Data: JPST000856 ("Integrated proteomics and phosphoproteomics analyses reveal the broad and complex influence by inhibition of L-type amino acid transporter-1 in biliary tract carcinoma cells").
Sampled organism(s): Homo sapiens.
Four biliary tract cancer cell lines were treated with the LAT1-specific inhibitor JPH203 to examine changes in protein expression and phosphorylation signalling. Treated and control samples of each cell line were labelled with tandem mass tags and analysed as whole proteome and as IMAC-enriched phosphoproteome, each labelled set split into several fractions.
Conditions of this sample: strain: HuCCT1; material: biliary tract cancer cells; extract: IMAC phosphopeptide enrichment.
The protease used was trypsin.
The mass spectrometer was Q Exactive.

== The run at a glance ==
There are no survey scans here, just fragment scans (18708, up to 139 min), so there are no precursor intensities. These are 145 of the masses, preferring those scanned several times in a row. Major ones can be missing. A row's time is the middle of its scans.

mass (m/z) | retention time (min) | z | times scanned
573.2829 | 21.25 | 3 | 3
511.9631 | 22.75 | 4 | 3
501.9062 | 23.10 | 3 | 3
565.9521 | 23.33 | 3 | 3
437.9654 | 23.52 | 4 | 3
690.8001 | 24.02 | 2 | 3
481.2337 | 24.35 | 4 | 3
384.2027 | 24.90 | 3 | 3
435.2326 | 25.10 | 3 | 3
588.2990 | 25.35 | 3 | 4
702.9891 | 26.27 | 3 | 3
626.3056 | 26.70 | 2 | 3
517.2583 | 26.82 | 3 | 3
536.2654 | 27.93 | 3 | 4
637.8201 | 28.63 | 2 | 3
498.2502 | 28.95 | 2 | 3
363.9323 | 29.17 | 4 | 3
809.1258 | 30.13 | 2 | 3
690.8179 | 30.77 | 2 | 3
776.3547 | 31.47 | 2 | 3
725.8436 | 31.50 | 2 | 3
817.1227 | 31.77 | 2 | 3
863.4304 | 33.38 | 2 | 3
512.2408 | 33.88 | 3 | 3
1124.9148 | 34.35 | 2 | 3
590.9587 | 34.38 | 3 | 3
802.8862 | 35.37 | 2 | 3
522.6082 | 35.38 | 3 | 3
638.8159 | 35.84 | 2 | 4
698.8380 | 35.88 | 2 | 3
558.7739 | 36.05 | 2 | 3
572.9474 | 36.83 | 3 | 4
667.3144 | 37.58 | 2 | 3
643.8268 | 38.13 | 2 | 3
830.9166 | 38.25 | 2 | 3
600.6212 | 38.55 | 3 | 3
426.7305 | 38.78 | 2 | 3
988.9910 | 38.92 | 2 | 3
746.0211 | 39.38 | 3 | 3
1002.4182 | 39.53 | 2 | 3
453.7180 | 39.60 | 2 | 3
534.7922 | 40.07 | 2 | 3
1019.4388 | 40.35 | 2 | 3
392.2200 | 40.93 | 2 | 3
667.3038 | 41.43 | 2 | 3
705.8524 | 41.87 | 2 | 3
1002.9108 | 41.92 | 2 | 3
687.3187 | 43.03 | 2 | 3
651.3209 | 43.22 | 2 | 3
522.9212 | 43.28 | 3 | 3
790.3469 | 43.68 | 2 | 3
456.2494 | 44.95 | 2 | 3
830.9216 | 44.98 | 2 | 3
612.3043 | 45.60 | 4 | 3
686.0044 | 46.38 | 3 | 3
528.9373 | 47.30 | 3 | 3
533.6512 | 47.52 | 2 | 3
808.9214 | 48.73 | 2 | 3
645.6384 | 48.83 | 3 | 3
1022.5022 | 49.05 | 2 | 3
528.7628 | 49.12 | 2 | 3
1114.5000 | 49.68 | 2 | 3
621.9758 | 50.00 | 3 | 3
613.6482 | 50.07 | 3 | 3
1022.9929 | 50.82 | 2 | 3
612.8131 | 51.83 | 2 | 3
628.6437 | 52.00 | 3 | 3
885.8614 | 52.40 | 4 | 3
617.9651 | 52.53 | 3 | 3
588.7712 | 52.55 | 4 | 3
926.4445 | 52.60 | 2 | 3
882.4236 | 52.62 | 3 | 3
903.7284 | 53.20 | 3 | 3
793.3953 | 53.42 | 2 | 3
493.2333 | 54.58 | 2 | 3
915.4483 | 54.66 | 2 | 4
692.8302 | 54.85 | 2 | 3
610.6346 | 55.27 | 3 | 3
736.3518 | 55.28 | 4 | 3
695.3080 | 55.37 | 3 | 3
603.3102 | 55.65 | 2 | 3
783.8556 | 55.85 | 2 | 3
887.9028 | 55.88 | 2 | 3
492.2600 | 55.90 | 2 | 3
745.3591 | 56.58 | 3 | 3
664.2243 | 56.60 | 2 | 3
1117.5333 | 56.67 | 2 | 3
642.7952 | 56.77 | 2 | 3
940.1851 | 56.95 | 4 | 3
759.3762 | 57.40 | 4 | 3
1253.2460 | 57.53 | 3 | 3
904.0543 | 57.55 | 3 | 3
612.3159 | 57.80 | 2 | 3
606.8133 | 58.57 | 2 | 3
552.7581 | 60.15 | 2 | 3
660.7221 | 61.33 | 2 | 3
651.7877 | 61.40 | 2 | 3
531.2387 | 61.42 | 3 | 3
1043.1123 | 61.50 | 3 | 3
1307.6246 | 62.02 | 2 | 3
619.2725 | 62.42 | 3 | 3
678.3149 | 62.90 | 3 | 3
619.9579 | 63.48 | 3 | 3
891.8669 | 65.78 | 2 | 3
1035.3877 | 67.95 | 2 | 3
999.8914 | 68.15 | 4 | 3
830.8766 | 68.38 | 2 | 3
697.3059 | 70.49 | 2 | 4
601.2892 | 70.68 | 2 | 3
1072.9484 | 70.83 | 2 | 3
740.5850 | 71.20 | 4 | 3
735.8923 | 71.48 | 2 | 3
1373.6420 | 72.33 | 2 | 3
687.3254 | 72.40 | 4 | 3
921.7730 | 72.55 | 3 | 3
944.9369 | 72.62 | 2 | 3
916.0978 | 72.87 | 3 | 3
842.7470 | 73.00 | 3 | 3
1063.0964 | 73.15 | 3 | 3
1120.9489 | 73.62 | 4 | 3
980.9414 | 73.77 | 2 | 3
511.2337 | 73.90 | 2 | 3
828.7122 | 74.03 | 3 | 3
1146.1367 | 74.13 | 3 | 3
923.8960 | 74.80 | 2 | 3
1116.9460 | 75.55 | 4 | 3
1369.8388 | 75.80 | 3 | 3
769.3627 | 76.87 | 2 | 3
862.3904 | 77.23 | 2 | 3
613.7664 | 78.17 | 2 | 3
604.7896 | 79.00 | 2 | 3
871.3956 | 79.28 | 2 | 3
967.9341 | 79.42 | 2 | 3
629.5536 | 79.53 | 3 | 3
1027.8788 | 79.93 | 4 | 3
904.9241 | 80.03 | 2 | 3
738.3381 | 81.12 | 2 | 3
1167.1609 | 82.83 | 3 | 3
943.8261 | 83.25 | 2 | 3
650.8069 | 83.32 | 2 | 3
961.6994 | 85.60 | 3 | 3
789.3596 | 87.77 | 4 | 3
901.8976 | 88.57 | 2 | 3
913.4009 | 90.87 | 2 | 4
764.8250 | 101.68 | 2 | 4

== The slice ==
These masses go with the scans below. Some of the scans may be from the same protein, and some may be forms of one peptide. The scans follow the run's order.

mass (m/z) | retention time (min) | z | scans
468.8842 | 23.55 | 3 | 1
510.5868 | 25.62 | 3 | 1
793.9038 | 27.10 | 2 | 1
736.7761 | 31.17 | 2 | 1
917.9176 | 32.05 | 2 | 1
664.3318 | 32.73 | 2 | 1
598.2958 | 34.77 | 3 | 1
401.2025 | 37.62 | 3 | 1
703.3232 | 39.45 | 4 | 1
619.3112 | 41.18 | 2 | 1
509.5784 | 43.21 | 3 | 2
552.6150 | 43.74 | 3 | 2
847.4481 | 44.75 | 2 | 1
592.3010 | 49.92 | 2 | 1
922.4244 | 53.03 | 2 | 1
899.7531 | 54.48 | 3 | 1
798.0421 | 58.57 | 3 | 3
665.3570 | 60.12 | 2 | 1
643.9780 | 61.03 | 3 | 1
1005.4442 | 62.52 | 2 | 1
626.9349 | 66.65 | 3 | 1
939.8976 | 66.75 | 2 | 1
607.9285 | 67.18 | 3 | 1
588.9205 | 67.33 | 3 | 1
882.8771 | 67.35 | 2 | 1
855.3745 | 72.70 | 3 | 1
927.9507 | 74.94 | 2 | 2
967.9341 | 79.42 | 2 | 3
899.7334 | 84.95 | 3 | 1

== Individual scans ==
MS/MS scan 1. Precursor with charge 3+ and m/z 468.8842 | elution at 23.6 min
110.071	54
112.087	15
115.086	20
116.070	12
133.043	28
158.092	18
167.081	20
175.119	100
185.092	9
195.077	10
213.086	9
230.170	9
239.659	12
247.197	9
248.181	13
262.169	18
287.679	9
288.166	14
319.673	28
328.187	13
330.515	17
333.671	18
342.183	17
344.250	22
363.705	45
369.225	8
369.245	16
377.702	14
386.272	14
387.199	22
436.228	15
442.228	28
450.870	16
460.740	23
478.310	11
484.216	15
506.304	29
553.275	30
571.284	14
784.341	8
Annotation: 175.119 -> y1 | 387.199 -> y3 | 386.272 -> b1 | 262.169 -> b2^2 | 342.183 -> b3^2 | 377.702 -> b4^2 | 158.092 -> y1-17 | 553.275 -> y5-98 | 784.341 -> y7-98 | 506.304 -> b2-17 | 333.671 -> b3-17^2 | 460.740 -> b6-98^2 | 436.228 -> p-98^3 | 185.092 -> int PD-28 | 213.086 -> int PD | 110.071 -> imm. H | 112.087 -> imm. R-17 | 133.043 -> imm. C(cam) | 230.170 -> intact tag
Proposed peptide: [+229.1629]-RHC[+57.0215]APS[+79.9663]PDR
Confidence in the match: 99%
Close rivals: nothing close

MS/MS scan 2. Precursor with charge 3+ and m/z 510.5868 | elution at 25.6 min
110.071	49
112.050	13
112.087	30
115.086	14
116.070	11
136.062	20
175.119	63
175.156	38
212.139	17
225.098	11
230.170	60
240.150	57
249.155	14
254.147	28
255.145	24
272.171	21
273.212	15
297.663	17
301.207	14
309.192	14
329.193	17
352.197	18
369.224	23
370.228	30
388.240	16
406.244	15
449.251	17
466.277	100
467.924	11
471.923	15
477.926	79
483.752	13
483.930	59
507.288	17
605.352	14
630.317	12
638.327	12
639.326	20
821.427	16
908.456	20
Annotation: 175.119 -> y1 | 272.171 -> y2 | 369.224 -> y3 | 466.277 -> y4 | 301.207 -> b1 | 255.145 -> y2-17 | 352.197 -> y3-17 | 449.251 -> y4-17 | 605.352 -> y5-17 | 821.427 -> y7-17 | 908.456 -> y8-17 | 370.228 -> b2-98 | 507.288 -> b3-98 | 254.147 -> b3-98^2 | 297.663 -> b4-98^2 | 483.752 -> b7-98^2 | 273.212 -> a1 | 477.926 -> p-98^3 | 225.098 -> int HS | 110.071 -> imm. H | 112.087 -> imm. R-17 | 230.170 -> intact tag
Proposed peptide: [+229.1629]-AS[+79.9663]HSSERPPPR
Confidence in the match: 85%
Close rivals: [+229.1629]-ASHS[+79.9663]SERPPPR (prob. 15%)
Localization is not certain.

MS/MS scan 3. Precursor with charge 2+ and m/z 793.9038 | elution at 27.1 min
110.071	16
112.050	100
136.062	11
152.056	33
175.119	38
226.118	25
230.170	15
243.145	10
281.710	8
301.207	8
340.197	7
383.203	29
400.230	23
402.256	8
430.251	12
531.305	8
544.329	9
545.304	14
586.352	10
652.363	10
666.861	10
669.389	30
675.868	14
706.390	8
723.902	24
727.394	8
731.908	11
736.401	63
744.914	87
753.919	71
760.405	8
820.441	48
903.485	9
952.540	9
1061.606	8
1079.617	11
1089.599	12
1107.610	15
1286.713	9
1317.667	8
Annotation: 175.119 -> y1 | 400.230 -> y3 | 820.441 -> y7 | 301.207 -> b1 | 430.251 -> b2 | 586.352 -> b3 | 383.203 -> y3-17 | 903.485 -> y8-98 | 669.389 -> b4-98 | 952.540 -> b7-98 | 1089.599 -> b8-98 | 545.304 -> b8-98^2 | 402.256 -> a2 | 744.914 -> p-98^2 | 226.118 -> int PQ | 110.071 -> imm. H | 230.170 -> intact tag
Proposed peptide: [+229.1629]-AERT[+79.9663]PVSHPQR
Confidence in the match: 99%
Close rivals: nothing close

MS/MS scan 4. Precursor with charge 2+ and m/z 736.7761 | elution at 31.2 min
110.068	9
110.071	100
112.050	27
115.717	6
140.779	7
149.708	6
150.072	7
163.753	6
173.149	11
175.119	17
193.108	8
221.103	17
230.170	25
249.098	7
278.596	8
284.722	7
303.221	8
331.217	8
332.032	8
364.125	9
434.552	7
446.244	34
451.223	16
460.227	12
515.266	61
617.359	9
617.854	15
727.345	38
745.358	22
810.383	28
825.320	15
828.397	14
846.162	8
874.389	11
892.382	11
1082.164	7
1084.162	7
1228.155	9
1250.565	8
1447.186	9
Annotation: 331.217 -> b1 | 446.244 -> b2 | 825.320 -> b5 | 515.266 -> b3-98 | 727.345 -> b5-98 | 874.389 -> b6-98 | 303.221 -> a1 | 110.071 -> imm. H | 230.170 -> intact tag
Proposed peptide: [+229.1629]-TDS[+79.9663]PDM[+15.9949]HEDT
Confidence in the match: 95%
Close rivals: nothing close

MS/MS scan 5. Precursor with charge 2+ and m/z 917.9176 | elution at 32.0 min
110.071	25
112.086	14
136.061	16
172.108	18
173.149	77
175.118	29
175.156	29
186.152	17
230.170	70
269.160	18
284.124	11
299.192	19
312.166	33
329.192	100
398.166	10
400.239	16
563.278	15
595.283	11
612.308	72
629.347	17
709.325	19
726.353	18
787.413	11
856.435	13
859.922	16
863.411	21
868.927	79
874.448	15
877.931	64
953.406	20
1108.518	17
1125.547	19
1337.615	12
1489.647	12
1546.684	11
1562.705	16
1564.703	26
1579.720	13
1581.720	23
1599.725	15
Annotation: 175.118 -> y1 | 329.192 -> y3 | 612.308 -> y6 | 726.353 -> y7 | 863.411 -> y8 | 1108.518 -> y11 | 1337.615 -> y13 | 312.166 -> y3-17 | 595.283 -> y6-17 | 400.239 -> b2-98 | 629.347 -> b4-98 | 787.413 -> b6-98 | 874.448 -> b7-98 | 1125.547 -> b9-98 | 563.278 -> b9-98^2 | 868.927 -> p-98^2 | 284.124 -> int PGE | 398.166 -> int NPGE | 110.071 -> imm. H | 112.086 -> imm. R-17 | 230.170 -> intact tag
Proposed peptide: [+229.1629]-S[+79.9663]TTQASSHNPGEPGR
Confidence in the match: 85%
Close rivals: [+229.1629]-ST[+79.9663]TQASSHNPGEPGR (prob. 15%)
Localization is not certain.

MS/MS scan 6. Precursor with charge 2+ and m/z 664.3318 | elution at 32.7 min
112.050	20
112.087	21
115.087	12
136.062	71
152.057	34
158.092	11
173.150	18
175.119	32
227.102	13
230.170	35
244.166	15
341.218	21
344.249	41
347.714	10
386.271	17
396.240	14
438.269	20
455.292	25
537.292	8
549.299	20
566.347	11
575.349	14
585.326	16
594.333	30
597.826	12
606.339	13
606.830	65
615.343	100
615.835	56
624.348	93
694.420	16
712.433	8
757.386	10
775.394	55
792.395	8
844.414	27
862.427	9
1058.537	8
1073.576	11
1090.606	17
Annotation: 175.119 -> y1 | 549.299 -> y5 | 775.394 -> y7 | 386.271 -> b1 | 158.092 -> y1-17 | 757.386 -> y7-18 | 844.414 -> y8-98 | 455.292 -> b2-98 | 615.343 -> p-98^2 | 112.087 -> imm. R-17 | 230.170 -> intact tag
Proposed peptide: [+229.1629]-RS[+79.9663]PELSSSR
Confidence in the match: 99%
Close rivals: nothing close

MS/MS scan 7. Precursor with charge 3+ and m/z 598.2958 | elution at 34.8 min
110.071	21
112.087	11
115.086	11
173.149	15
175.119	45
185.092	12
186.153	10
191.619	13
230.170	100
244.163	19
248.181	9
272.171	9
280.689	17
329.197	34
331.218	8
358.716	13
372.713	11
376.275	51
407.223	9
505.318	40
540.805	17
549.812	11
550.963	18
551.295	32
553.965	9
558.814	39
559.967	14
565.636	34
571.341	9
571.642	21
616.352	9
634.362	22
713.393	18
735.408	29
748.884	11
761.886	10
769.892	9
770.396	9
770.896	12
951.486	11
Annotation: 376.275 -> y1 | 505.318 -> y2 | 634.362 -> y3 | 735.408 -> y4 | 951.486 -> y6 | 331.218 -> b1 | 244.163 -> b2^2 | 616.352 -> y3-18 | 571.341 -> b3-17 | 329.197 -> b4-98^2 | 372.713 -> b5-98^2 | 565.636 -> p-98^3 | 112.087 -> imm. R-17 | 230.170 -> intact tag
Proposed peptide: [+229.1629]-TRTS[+79.9663]SSETEEK[+229.1629]
Confidence in the match: 80%
Close rivals: [+229.1629]-TRT[+79.9663]SSSETEEK[+229.1629] (prob. 10%); [+229.1629]-TRTSS[+79.9663]SETEEK[+229.1629] (prob. 10%)
Localization is not certain.

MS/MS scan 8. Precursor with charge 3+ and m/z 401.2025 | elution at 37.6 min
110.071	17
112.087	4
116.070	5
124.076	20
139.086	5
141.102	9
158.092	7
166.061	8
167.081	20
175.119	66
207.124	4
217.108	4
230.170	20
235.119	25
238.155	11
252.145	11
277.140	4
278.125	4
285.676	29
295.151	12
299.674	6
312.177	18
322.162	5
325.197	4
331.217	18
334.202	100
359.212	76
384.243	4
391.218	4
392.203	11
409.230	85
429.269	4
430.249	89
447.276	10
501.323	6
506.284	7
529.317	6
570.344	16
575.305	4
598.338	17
Annotation: 175.119 -> y1 | 312.177 -> y2 | 409.230 -> y3 | 506.284 -> y4 | 359.212 -> b1 | 430.249 -> b2 | 529.317 -> b3 | 158.092 -> y1-17 | 295.151 -> y2-17 | 391.218 -> y3-18 | 392.203 -> y3-17 | 575.305 -> y5-98 | 598.338 -> b4-98 | 331.217 -> a1 | 501.323 -> a3 | 207.124 -> int PH-28 | 235.119 -> int PH | 110.071 -> imm. H | 112.087 -> imm. R-17 | 230.170 -> intact tag
Proposed peptide: [+229.1629]-EAVS[+79.9663]PPHR
Confidence in the match: 99%
Close rivals: nothing close

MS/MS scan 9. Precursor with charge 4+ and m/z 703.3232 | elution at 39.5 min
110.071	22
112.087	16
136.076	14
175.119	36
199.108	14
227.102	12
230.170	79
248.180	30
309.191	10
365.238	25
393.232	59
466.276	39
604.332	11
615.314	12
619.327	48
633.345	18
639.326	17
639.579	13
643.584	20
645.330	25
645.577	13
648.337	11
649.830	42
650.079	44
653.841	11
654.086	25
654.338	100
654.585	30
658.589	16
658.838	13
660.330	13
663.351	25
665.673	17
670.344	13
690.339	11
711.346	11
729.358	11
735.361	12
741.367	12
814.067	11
Annotation: 175.119 -> y1 | 466.276 -> y4 | 393.232 -> b1 | 619.327 -> b3 | 365.238 -> a1 | 110.071 -> imm. H | 112.087 -> imm. R-17 | 136.076 -> imm. Y | 230.170 -> intact tag
Proposed peptide: [+229.1629]-YPEPERPSSRASHS[+79.9663]S[+79.9663]ERPPPR at M+2
Confidence in the match: 5%
Close rivals: [+229.1629]-YPEPERPSS[+79.9663]RASHSS[+79.9663]ERPPPR at M+2 (prob. 5%); [+229.1629]-YPEPERPSSRAS[+79.9663]HSS[+79.9663]ERPPPR at M+2 (prob. 5%); [+229.1629]-YPEPERPSS[+79.9663]RASHS[+79.9663]SERPPPR at M+2 (prob. 5%)
Localization is not certain.

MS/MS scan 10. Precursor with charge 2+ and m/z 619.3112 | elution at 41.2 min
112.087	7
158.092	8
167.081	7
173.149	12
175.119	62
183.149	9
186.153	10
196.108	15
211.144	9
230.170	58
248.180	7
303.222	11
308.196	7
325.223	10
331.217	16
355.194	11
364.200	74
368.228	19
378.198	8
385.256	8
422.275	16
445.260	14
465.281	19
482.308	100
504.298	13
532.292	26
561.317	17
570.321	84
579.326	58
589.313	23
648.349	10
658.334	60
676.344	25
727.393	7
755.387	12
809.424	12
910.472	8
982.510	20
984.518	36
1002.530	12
Annotation: 175.119 -> y1 | 385.256 -> y3 | 482.308 -> y4 | 331.217 -> b1 | 445.260 -> b3 | 532.292 -> b4 | 589.313 -> b5 | 158.092 -> y1-17 | 368.228 -> y3-17 | 465.281 -> y4-17 | 809.424 -> y9-98 | 658.334 -> b6-98 | 755.387 -> b7-98 | 303.222 -> a1 | 504.298 -> a4 | 561.317 -> a5 | 570.321 -> p-98^2 | 183.149 -> int PL-28 | 211.144 -> int PL | 308.196 -> int PPL | 112.087 -> imm. R-17 | 230.170 -> intact tag
Proposed peptide: [+229.1629]-TGGSGS[+79.9663]PPLR
Confidence in the match: 99%
Close rivals: nothing close

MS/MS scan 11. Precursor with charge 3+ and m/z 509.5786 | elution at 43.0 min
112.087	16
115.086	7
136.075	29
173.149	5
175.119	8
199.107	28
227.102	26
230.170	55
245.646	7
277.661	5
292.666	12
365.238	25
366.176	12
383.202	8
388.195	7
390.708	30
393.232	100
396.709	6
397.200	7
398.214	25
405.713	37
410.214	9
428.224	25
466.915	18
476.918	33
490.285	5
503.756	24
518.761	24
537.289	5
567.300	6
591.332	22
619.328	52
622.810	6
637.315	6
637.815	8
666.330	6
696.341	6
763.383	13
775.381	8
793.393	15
Annotation: 175.119 -> y1 | 393.232 -> b1 | 490.285 -> b2 | 619.328 -> b3 | 428.224 -> y4-98 | 292.666 -> y5-98^2 | 405.713 -> y7-98^2 | 518.761 -> y9-98^2 | 365.238 -> a1 | 591.332 -> a3 | 476.918 -> p-98^3 | 199.107 -> int PE-28 | 227.102 -> int PE | 383.202 -> int PER | 112.087 -> imm. R-17 | 136.075 -> imm. Y | 230.170 -> intact tag
Proposed peptide: [+229.1629]-YPEPERPS[+79.9663]SR
Confidence in the match: 55%
Close rivals: [+229.1629]-YPEPERPSS[+79.9663]R (prob. 45%)
Localization is not certain.

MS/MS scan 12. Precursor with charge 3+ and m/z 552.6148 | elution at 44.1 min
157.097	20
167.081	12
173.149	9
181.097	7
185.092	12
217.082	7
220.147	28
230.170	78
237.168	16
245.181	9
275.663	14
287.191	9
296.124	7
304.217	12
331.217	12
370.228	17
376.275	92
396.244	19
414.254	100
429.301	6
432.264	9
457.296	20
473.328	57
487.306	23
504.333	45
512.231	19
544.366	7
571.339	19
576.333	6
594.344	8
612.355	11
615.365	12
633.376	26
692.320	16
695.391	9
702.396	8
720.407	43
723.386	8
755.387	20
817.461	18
Annotation: 376.275 -> y1 | 504.333 -> y2 | 633.376 -> y3 | 720.407 -> y4 | 817.461 -> y5 | 331.217 -> b1 | 512.231 -> b2 | 487.306 -> y2-17 | 615.365 -> y3-18 | 702.396 -> y4-18 | 414.254 -> b2-98 | 612.355 -> b4-98 | 692.320 -> b4-18 | 157.097 -> int PS-28 | 167.081 -> int PS-18 | 185.092 -> int PS | 217.082 -> int SE | 230.170 -> intact tag
Proposed peptide: [+229.1629]-TT[+79.9663]PTQPSEQK[+229.1629] at M+1
Confidence in the match: 90%
Close rivals: [+229.1629]-TTPT[+79.9663]QPSEQK[+229.1629] at M+1 (prob. 5%)
Localization is not certain.

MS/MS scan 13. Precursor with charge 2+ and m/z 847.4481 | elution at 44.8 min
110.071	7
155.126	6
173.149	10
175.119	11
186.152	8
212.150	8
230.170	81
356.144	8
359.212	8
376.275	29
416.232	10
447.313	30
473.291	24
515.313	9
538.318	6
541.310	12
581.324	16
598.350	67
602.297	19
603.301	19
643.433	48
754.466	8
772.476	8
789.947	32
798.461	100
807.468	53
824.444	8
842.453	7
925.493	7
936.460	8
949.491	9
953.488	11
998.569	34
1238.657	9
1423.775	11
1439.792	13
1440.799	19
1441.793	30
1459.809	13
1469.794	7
Annotation: 376.275 -> y1 | 447.313 -> y2 | 643.433 -> y4 | 772.476 -> y5 | 998.569 -> y7 | 359.212 -> b1 | 515.313 -> b2 | 754.466 -> y5-18 | 541.310 -> y8-98^2 | 598.350 -> b3-98 | 824.444 -> b5-98 | 953.488 -> b6-98 | 798.461 -> p-98^2 | 356.144 -> int PEE | 230.170 -> intact tag
Proposed peptide: [+229.1629]-ERT[+79.9663]PEEPVAK[+229.1629]
Confidence in the match: 99%
Close rivals: nothing close

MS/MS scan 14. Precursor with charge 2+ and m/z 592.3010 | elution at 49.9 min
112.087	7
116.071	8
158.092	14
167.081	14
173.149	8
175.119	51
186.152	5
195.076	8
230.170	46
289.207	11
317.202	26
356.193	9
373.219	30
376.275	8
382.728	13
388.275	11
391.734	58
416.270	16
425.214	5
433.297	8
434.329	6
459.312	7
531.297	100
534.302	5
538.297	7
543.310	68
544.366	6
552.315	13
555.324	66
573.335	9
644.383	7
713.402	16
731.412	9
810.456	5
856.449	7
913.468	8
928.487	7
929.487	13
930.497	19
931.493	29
Annotation: 175.119 -> y1 | 373.219 -> y3 | 317.202 -> b1 | 416.270 -> b2 | 531.297 -> b3 | 644.383 -> b4 | 158.092 -> y1-17 | 356.193 -> y3-17 | 555.324 -> y5-98 | 713.402 -> b5-98 | 810.456 -> b6-98 | 289.207 -> a1 | 388.275 -> a2 | 543.310 -> p-98^2 | 112.087 -> imm. R-17 | 230.170 -> intact tag
Proposed peptide: [+229.1629]-SVDIS[+79.9663]PTR
Confidence in the match: 99%
Close rivals: nothing close

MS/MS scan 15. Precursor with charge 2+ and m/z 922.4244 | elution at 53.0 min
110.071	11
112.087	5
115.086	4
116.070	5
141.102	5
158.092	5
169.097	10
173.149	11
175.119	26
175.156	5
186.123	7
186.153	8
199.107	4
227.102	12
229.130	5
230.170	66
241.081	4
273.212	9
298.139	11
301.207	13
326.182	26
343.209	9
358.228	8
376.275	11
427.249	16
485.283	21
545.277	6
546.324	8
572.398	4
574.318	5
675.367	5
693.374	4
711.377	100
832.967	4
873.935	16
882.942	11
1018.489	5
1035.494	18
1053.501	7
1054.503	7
Annotation: 175.119 -> y1 | 343.209 -> y3 | 485.283 -> y5 | 711.377 -> y7 | 301.207 -> b1 | 358.228 -> b2 | 158.092 -> y1-17 | 229.130 -> y2-17 | 326.182 -> y3-17 | 693.374 -> y7-18 | 1053.501 -> y11-18 | 427.249 -> b3-98 | 574.318 -> b4-98 | 675.367 -> b5-98 | 1035.494 -> b9-98 | 273.212 -> a1 | 141.102 -> int AP-28 | 169.097 -> int AP | 199.107 -> int PE-28 | 227.102 -> int PE | 298.139 -> int PEA | 112.087 -> imm. R-17 | 230.170 -> intact tag | 1054.503 -> y11-18 M+1
Proposed peptide: [+229.1629]-AGS[+79.9663]FTGTSDPEAAPAR
Confidence in the match: 65%
Close rivals: [+229.1629]-AGSFTGTS[+79.9663]DPEAAPAR (prob. 20%); [+229.1629]-AGSFTGT[+79.9663]SDPEAAPAR (prob. 15%)
Localization is not certain.

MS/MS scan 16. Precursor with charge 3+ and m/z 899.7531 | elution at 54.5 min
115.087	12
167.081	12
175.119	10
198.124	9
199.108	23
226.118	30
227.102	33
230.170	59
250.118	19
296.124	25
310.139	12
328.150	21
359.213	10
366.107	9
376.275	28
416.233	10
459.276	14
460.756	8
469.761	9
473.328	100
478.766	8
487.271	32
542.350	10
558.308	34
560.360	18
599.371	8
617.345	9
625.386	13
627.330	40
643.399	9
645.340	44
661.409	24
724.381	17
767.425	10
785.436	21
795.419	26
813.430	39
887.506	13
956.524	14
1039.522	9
Annotation: 376.275 -> y1 | 473.328 -> y2 | 560.360 -> y3 | 661.409 -> y4 | 887.506 -> y6 | 359.213 -> b1 | 416.233 -> b2 | 487.271 -> b3 | 558.308 -> b4 | 645.340 -> b5 | 813.430 -> b7 | 1039.522 -> b9 | 542.350 -> y3-18 | 643.399 -> y4-18 | 956.524 -> y7-98 | 478.766 -> y7-98^2 | 627.330 -> b5-18 | 724.381 -> b6-18 | 795.419 -> b7-18 | 459.276 -> a3 | 617.345 -> a5 | 785.436 -> a7 | 198.124 -> int PQ-28 | 199.108 -> int PT | 226.118 -> int PQ | 227.102 -> int PE | 310.139 -> int PET-18 | 328.150 -> int PET | 366.107 -> int PTS[+79.9663] | 230.170 -> intact tag
Proposed peptide: [+229.1629]-EGAASPAPET[+79.9663]PQPTS[+79.9663]PETSPK[+229.1629]
Confidence in the match: 90%
Close rivals: [+229.1629]-EGAASPAPETPQPT[+79.9663]S[+79.9663]PETSPK[+229.1629] (prob. 10%)
Localization is not certain.

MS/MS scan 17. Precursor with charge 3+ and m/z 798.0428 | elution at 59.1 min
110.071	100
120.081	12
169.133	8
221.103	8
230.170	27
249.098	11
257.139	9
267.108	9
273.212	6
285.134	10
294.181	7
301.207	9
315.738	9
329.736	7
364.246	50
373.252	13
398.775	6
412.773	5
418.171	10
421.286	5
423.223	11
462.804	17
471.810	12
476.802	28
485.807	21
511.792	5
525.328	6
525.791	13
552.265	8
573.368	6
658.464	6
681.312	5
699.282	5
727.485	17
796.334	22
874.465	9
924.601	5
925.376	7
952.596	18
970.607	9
Annotation: none made
Proposed peptide: no peptide assigned

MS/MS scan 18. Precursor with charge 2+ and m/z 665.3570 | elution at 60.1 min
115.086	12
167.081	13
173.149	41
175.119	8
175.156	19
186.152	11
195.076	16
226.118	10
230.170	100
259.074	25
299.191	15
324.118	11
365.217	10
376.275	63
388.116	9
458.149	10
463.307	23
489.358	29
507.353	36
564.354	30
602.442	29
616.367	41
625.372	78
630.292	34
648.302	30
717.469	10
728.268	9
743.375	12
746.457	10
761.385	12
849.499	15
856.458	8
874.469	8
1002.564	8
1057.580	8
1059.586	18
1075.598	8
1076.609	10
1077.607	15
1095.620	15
Annotation: 376.275 -> y1 | 489.358 -> y2 | 602.442 -> y3 | 717.469 -> y4 | 728.268 -> b4 | 630.292 -> b4-98 | 743.375 -> b5-98 | 856.458 -> b6-98 | 616.367 -> p-98^2 | 230.170 -> intact tag
Proposed peptide: [+229.1629]-S[+79.9663]SEDIIK[+229.1629]
Confidence in the match: 70%
Close rivals: [+229.1629]-S[+79.9663]SEDILK[+229.1629] (prob. 15%); [+229.1629]-S[+79.9663]ESDLLK[+229.1629] (prob. 5%)

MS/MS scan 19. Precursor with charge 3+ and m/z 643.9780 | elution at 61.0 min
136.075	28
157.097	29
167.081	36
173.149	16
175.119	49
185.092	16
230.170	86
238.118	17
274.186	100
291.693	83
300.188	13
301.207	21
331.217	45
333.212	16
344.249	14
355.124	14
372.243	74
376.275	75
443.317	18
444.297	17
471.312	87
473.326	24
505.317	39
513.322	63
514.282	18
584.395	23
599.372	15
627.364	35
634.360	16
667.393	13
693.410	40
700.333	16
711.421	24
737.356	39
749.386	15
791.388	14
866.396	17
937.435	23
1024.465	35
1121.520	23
Annotation: 175.119 -> y1 | 274.186 -> y2 | 737.356 -> y6 | 866.396 -> y7 | 937.435 -> y8 | 1024.465 -> y9 | 1121.520 -> y10 | 331.217 -> b1 | 444.297 -> b2 | 513.322 -> b3-98 | 711.421 -> b5-98 | 791.388 -> b5-18 | 136.075 -> imm. Y | 230.170 -> intact tag
Proposed peptide: [+229.1629]-TLS[+79.9663]PTPSAEGYQDVR
Confidence in the match: 98%
Close rivals: nothing close

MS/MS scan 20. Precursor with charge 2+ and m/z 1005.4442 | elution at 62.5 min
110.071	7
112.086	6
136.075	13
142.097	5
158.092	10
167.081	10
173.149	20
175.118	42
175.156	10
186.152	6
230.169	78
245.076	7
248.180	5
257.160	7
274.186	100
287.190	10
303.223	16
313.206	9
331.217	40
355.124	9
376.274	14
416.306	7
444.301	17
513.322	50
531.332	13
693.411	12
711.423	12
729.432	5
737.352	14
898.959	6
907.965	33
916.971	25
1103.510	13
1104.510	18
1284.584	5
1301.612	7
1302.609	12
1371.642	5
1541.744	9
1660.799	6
Against scan 19, the neutral mass is about 79.96 Da heavier. Shared peaks include that scan's b1, b2, y1, y2 and y6.
Annotation: 175.118 -> y1 | 274.186 -> y2 | 737.352 -> y6 | 331.217 -> b1 | 444.301 -> b2 | 531.332 -> b3 | 158.092 -> y1-17 | 257.160 -> y2-17 | 1103.510 -> y10-98 | 513.322 -> b3-18 | 711.423 -> b5-98 | 303.223 -> a1 | 416.306 -> a2 | 112.086 -> imm. R-17 | 136.075 -> imm. Y | 230.169 -> intact tag | 1104.510 -> y10-98 M+1
Proposed peptide: [+229.1629]-TLSPT[+79.9663]PS[+79.9663]AEGYQDVR
Confidence in the match: 90%
Close rivals: [+229.1629]-TLS[+79.9663]PTPS[+79.9663]AEGYQDVR (prob. 5%)
Localization is not certain.

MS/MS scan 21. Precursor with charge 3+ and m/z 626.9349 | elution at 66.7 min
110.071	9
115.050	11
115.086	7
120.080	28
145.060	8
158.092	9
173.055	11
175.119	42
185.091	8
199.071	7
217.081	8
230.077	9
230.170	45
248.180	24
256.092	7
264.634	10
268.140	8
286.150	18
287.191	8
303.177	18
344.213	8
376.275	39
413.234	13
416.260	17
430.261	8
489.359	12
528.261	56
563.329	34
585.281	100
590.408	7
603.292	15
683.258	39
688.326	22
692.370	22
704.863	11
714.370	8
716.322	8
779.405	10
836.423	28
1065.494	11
Annotation: 175.119 -> y1 | 303.177 -> y2 | 416.260 -> y3 | 563.329 -> y4 | 692.370 -> y5 | 779.405 -> y6 | 836.423 -> y7 | 1065.494 -> y10 | 287.191 -> b1 | 344.213 -> b2 | 683.258 -> b5 | 158.092 -> y1-17 | 286.150 -> y2-17 | 413.234 -> b3-98 | 528.261 -> b4-98 | 585.281 -> b5-98 | 716.322 -> b6-98 | 115.050 -> int GG | 145.060 -> int GS | 173.055 -> int DG | 199.071 -> int SE-18 | 217.081 -> int SE | 230.077 -> int GGD | 120.080 -> imm. F | 230.170 -> intact tag
Proposed peptide: [+229.1629]-GGS[+79.9663]DGMGGDGSEFLQR
Confidence in the match: 99%
Close rivals: nothing close

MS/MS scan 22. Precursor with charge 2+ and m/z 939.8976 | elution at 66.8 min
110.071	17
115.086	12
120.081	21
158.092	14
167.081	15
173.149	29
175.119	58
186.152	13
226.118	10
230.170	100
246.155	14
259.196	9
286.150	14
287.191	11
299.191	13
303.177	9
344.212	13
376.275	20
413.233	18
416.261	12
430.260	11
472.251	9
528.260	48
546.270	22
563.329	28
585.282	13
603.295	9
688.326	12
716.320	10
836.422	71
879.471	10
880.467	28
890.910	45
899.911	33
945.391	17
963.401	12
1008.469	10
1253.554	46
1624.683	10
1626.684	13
Same neutral mass as scan 21, at another charge and at about the same time. The peaks in common include scan 21's b1, b2, y1, y2, y3, y4 and y7.
Annotation: 175.119 -> y1 | 303.177 -> y2 | 416.261 -> y3 | 563.329 -> y4 | 836.422 -> y7 | 1008.469 -> y9 | 1253.554 -> y12 | 287.191 -> b1 | 344.212 -> b2 | 158.092 -> y1-17 | 286.150 -> y2-17 | 413.233 -> b3-98 | 528.260 -> b4-98 | 585.282 -> b5-98 | 716.320 -> b6-98 | 945.391 -> b9-98 | 259.196 -> a1 | 890.910 -> p-98^2 | 120.081 -> imm. F | 230.170 -> intact tag
Proposed peptide: [+229.1629]-GGS[+79.9663]DGMGGDGSEFLQR
Confidence in the match: 99%
Close rivals: nothing close

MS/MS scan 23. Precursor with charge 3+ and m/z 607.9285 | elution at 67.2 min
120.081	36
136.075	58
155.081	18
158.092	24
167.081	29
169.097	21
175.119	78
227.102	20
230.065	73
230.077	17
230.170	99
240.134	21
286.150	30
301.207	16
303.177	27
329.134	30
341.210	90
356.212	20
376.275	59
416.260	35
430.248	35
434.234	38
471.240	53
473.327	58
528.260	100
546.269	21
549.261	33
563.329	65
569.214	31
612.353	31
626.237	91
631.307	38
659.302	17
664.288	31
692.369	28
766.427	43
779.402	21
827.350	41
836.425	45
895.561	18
Compared with scan 22, the neutral mass is about 57.02 Da lighter. Recurring here: that scan's y1, y2, y3, y4 and y7.
Annotation: 175.119 -> y1 | 303.177 -> y2 | 416.260 -> y3 | 563.329 -> y4 | 692.369 -> y5 | 779.402 -> y6 | 836.425 -> y7 | 569.214 -> b3 | 626.237 -> b4 | 158.092 -> y1-17 | 286.150 -> y2-17 | 356.212 -> b2-98 | 471.240 -> b3-98 | 528.260 -> b4-98 | 659.302 -> b5-98 | 230.077 -> int GGD | 120.081 -> imm. F | 230.170 -> intact tag
Proposed peptide: [+229.1629]-GS[+79.9663]DGMGGDGSEFLQR
Confidence in the match: 99%
Close rivals: nothing close

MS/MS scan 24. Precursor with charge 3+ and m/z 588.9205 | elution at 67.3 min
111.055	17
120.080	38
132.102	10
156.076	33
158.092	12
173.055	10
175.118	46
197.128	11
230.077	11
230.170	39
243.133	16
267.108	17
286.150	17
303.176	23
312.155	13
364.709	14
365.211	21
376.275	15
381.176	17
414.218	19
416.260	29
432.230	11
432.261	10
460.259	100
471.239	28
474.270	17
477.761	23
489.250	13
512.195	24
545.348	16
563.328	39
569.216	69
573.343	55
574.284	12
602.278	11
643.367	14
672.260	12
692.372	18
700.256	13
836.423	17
Compared with scan 23, this peptide measures about 57.02 Da lighter. The peaks in common include scan 23's y1, y2, y3, y4, y5 and y7. Moved by the same mass: scan 23's b3 to 512.195 (b2 here), b4 to 569.216 (b3 here).
Annotation: 175.118 -> y1 | 303.176 -> y2 | 416.260 -> y3 | 563.328 -> y4 | 692.372 -> y5 | 836.423 -> y7 | 512.195 -> b2 | 569.216 -> b3 | 700.256 -> b4 | 158.092 -> y1-17 | 286.150 -> y2-17 | 414.218 -> b2-98 | 471.239 -> b3-98 | 602.278 -> b4-98 | 672.260 -> a4 | 173.055 -> int DG | 230.077 -> int GGD | 120.080 -> imm. F | 230.170 -> intact tag
Proposed peptide: [+229.1629]-S[+79.9663]DGMGGDGSEFLQR
Confidence in the match: 99%
Close rivals: nothing close

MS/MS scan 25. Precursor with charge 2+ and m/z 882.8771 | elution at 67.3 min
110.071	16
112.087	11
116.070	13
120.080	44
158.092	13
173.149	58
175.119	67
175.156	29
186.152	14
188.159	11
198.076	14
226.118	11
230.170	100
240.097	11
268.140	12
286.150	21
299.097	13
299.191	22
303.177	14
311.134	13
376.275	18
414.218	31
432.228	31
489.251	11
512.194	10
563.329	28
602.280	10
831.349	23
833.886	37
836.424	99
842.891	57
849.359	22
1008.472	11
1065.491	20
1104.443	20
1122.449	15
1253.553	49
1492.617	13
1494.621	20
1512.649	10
The same neutral mass as scan 24, at another charge and at about the same time. The peaks in common include that scan's b2, y1, y2, y4 and y7.
Annotation: 175.119 -> y1 | 303.177 -> y2 | 563.329 -> y4 | 836.424 -> y7 | 1008.472 -> y9 | 1065.491 -> y10 | 1253.553 -> y12 | 512.194 -> b2 | 158.092 -> y1-17 | 286.150 -> y2-17 | 414.218 -> b2-98 | 602.280 -> b4-98 | 831.349 -> b7-98 | 1104.443 -> b10-98 | 833.886 -> p-98^2 | 112.087 -> imm. R-17 | 120.080 -> imm. F | 230.170 -> intact tag
Proposed peptide: [+229.1629]-S[+79.9663]DGMGGDGSEFLQR
Confidence in the match: 99%
Close rivals: nothing close

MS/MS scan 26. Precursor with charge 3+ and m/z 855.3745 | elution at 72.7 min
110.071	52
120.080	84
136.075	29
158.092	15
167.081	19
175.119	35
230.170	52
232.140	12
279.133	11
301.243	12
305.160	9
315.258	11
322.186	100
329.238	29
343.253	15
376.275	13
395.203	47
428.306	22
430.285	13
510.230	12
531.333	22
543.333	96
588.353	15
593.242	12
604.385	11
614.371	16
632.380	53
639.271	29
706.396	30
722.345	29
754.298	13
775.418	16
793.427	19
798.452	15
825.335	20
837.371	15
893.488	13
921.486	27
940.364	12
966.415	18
Annotation: 175.119 -> y1 | 322.186 -> y2 | 722.345 -> y6 | 837.371 -> y7 | 966.415 -> y8 | 343.253 -> b1 | 430.285 -> b2 | 531.333 -> b3 | 632.380 -> b4 | 158.092 -> y1-17 | 305.160 -> y2-17 | 614.371 -> b4-18 | 798.452 -> b6-98 | 315.258 -> a1 | 604.385 -> a4 | 110.071 -> imm. H | 120.080 -> imm. F | 230.170 -> intact tag
Proposed peptide: [+229.1629]-LSTTPS[+79.9663]PTSS[+79.9663]LHEDGVEDFR
Confidence in the match: 45%
Close rivals: [+229.1629]-LSTTPS[+79.9663]PTS[+79.9663]SLHEDGVEDFR (prob. 25%); [+229.1629]-LSTTPS[+79.9663]PT[+79.9663]SSLHEDGVEDFR (prob. 15%)
Localization is not certain.

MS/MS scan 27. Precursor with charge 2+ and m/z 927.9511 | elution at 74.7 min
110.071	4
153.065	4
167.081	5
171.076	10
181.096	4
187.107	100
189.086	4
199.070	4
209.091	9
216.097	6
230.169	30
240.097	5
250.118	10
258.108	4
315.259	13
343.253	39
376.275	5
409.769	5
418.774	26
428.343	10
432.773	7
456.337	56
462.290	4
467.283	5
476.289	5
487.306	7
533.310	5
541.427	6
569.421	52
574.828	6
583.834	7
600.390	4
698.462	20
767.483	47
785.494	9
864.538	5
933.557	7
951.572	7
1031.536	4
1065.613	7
Annotation: 187.107 -> y2 | 343.253 -> b1 | 456.337 -> b2 | 569.421 -> b3 | 698.462 -> b4 | 767.483 -> b5-98 | 864.538 -> b6-98 | 951.572 -> b7-98 | 1031.536 -> b7-18 | 1065.613 -> b8-98 | 315.259 -> a1 | 428.343 -> a2 | 541.427 -> a3 | 171.076 -> int TS-18 | 189.086 -> int TS | 216.097 -> int NT | 230.169 -> intact tag
Proposed peptide: [+229.1629]-LIIES[+79.9663]PSNTSSTEPA
Confidence in the match: 95%
Close rivals: nothing close

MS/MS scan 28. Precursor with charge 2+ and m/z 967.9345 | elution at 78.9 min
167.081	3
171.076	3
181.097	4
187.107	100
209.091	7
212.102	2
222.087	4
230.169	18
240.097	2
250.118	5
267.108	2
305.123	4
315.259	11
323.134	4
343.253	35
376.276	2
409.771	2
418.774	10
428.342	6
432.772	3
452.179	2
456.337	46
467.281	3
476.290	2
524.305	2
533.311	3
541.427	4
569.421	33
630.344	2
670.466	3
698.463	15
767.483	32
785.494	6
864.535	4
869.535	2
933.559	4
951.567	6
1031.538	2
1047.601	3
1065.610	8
Annotation: 187.107 -> y2 | 343.253 -> b1 | 456.337 -> b2 | 569.421 -> b3 | 698.463 -> b4 | 767.483 -> b5-98 | 864.535 -> b6-98 | 951.567 -> b7-98 | 1031.538 -> b7-18 | 1065.610 -> b8-98 | 315.259 -> a1 | 428.342 -> a2 | 541.427 -> a3 | 670.466 -> a4 | 230.169 -> intact tag
Proposed peptide: [+229.1629]-LIIES[+79.9663]PSNTSS[+79.9663]TEPA
Confidence in the match: 30%
Close rivals: [+229.1629]-LIIES[+79.9663]PSNTS[+79.9663]STEPA (prob. 25%); [+229.1629]-LIIES[+79.9663]PSNTSST[+79.9663]EPA (prob. 20%); [+229.1629]-LIIES[+79.9663]PSNT[+79.9663]SSTEPA (prob. 10%)
Localization is not certain.

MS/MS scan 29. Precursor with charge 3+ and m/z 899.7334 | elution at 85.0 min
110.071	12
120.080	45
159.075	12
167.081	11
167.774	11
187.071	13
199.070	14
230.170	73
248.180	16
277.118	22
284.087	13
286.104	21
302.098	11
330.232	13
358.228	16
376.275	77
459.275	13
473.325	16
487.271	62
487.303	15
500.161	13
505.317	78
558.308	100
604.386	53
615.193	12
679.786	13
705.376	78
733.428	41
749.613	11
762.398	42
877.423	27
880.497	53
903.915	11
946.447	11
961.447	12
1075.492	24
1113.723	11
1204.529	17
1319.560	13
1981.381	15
Annotation: 376.275 -> y1 | 505.317 -> y2 | 604.386 -> y3 | 733.428 -> y4 | 880.497 -> y5 | 358.228 -> b2 | 487.271 -> b3 | 558.308 -> b4 | 705.376 -> b5 | 762.398 -> b6 | 877.423 -> b7 | 487.303 -> y2-18 | 946.447 -> b8-98 | 1075.492 -> b9-98 | 1204.529 -> b10-98 | 1319.560 -> b11-98 | 330.232 -> a2 | 459.275 -> a3 | 159.075 -> int GE-28 | 187.071 -> int GE | 277.118 -> int FE | 284.087 -> int EDG-18 | 302.098 -> int EDG | 120.080 -> imm. F | 230.170 -> intact tag
Proposed peptide: [+229.1629]-GAEAFGDS[+79.9663]EEDGEDVFEVEK[+229.1629]
Confidence in the match: 99%
Close rivals: nothing close

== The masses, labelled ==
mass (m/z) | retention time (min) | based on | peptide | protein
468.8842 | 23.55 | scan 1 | [+229.1629]-RHC[+57.0215]APS[+79.9663]PDR | RBM15
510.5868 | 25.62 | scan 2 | [+229.1629]-AS[+79.9663]HSSERPPPR (site uncertain) | SEC16A
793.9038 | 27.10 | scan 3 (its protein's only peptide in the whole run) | [+229.1629]-AERT[+79.9663]PVSHPQR | KIAA1671 (rests on one peptide)
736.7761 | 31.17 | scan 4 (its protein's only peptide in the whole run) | [+229.1629]-TDS[+79.9663]PDM[+15.9949]HEDT | DDA1 (rests on one peptide)
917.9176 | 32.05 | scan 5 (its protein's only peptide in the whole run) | [+229.1629]-S[+79.9663]TTQASSHNPGEPGR (site uncertain) | SARG (rests on one peptide)
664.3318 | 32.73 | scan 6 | [+229.1629]-RS[+79.9663]PELSSSR | RBM15
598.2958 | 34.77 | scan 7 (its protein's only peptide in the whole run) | [+229.1629]-TRTS[+79.9663]SSETEEK[+229.1629] (site uncertain) | CD2AP (rests on one peptide)
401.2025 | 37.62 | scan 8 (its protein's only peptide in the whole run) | [+229.1629]-EAVS[+79.9663]PPHR | CDS1 (rests on one peptide)
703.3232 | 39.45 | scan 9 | [+229.1629]-YPEPERPSSRASHS[+79.9663]S[+79.9663]ERPPPR at M+2 (only a guess) | SEC16A, if the peptide is right
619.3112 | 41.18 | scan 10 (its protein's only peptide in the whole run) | [+229.1629]-TGGSGS[+79.9663]PPLR | RUSC2 (rests on one peptide)
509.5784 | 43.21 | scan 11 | [+229.1629]-YPEPERPS[+79.9663]SR (site uncertain) | SEC16A
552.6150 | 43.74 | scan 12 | [+229.1629]-TT[+79.9663]PTQPSEQK[+229.1629] at M+1 (site uncertain) | SCAF4
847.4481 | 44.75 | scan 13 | [+229.1629]-ERT[+79.9663]PEEPVAK[+229.1629] | ZNF512B
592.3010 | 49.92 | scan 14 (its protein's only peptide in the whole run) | [+229.1629]-SVDIS[+79.9663]PTR | FRMD4A (rests on one peptide)
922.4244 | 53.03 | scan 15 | [+229.1629]-AGS[+79.9663]FTGTSDPEAAPAR (site uncertain) | CEP170B
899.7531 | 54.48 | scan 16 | [+229.1629]-EGAASPAPET[+79.9663]PQPTS[+79.9663]PETSPK[+229.1629] (site uncertain) | CCDC9
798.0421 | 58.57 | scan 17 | unknown | -
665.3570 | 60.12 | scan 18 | [+229.1629]-S[+79.9663]SEDIIK[+229.1629] (I or L uncertain) | ABLIM1 (or a close relative)
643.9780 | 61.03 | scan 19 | [+229.1629]-TLS[+79.9663]PTPSAEGYQDVR | ABLIM1
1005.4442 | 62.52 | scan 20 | [+229.1629]-TLSPT[+79.9663]PS[+79.9663]AEGYQDVR (site uncertain) | ABLIM1
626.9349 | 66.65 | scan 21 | [+229.1629]-GGS[+79.9663]DGMGGDGSEFLQR | HEXIM1
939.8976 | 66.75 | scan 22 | [+229.1629]-GGS[+79.9663]DGMGGDGSEFLQR | HEXIM1
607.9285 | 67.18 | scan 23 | [+229.1629]-GS[+79.9663]DGMGGDGSEFLQR | HEXIM1
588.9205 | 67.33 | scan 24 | [+229.1629]-S[+79.9663]DGMGGDGSEFLQR | HEXIM1
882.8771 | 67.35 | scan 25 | [+229.1629]-S[+79.9663]DGMGGDGSEFLQR | HEXIM1
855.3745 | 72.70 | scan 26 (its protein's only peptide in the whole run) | [+229.1629]-LSTTPS[+79.9663]PTSS[+79.9663]LHEDGVEDFR (site uncertain) | TOX4 (rests on one peptide)
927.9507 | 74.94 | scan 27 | [+229.1629]-LIIES[+79.9663]PSNTSSTEPA | COIL
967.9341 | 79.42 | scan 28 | [+229.1629]-LIIES[+79.9663]PSNTSS[+79.9663]TEPA (site uncertain) | COIL
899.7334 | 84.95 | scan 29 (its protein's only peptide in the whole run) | [+229.1629]-GAEAFGDS[+79.9663]EEDGEDVFEVEK[+229.1629] | MPHOSPH8 (rests on one peptide)

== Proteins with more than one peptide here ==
- Scans 1 and 6: 2 peptides of RNA-binding protein 15 (RBM15, Q96T37). These scans cover residues 665-681 of its 977 residues.
- Scans 2 and 11: 2 peptides of Protein transport protein Sec16A (SEC16A, O15027). These scans cover residues 1215-1235 of its 2357 residues. Scan 9 may belong here too.
- Scans 18, 19 and 20: 2 peptides of Actin-binding LIM protein 1 (ABLIM1, O14639). These scans cover residues 429-443 and 540-546 of its 778 residues. 1 of the peptides could also come from a close relative.
- Scans 21, 22, 23, 24 and 25: 3 peptides of Protein HEXIM1 (HEXIM1, O94992). These scans cover residues 250-265 of its 359 residues.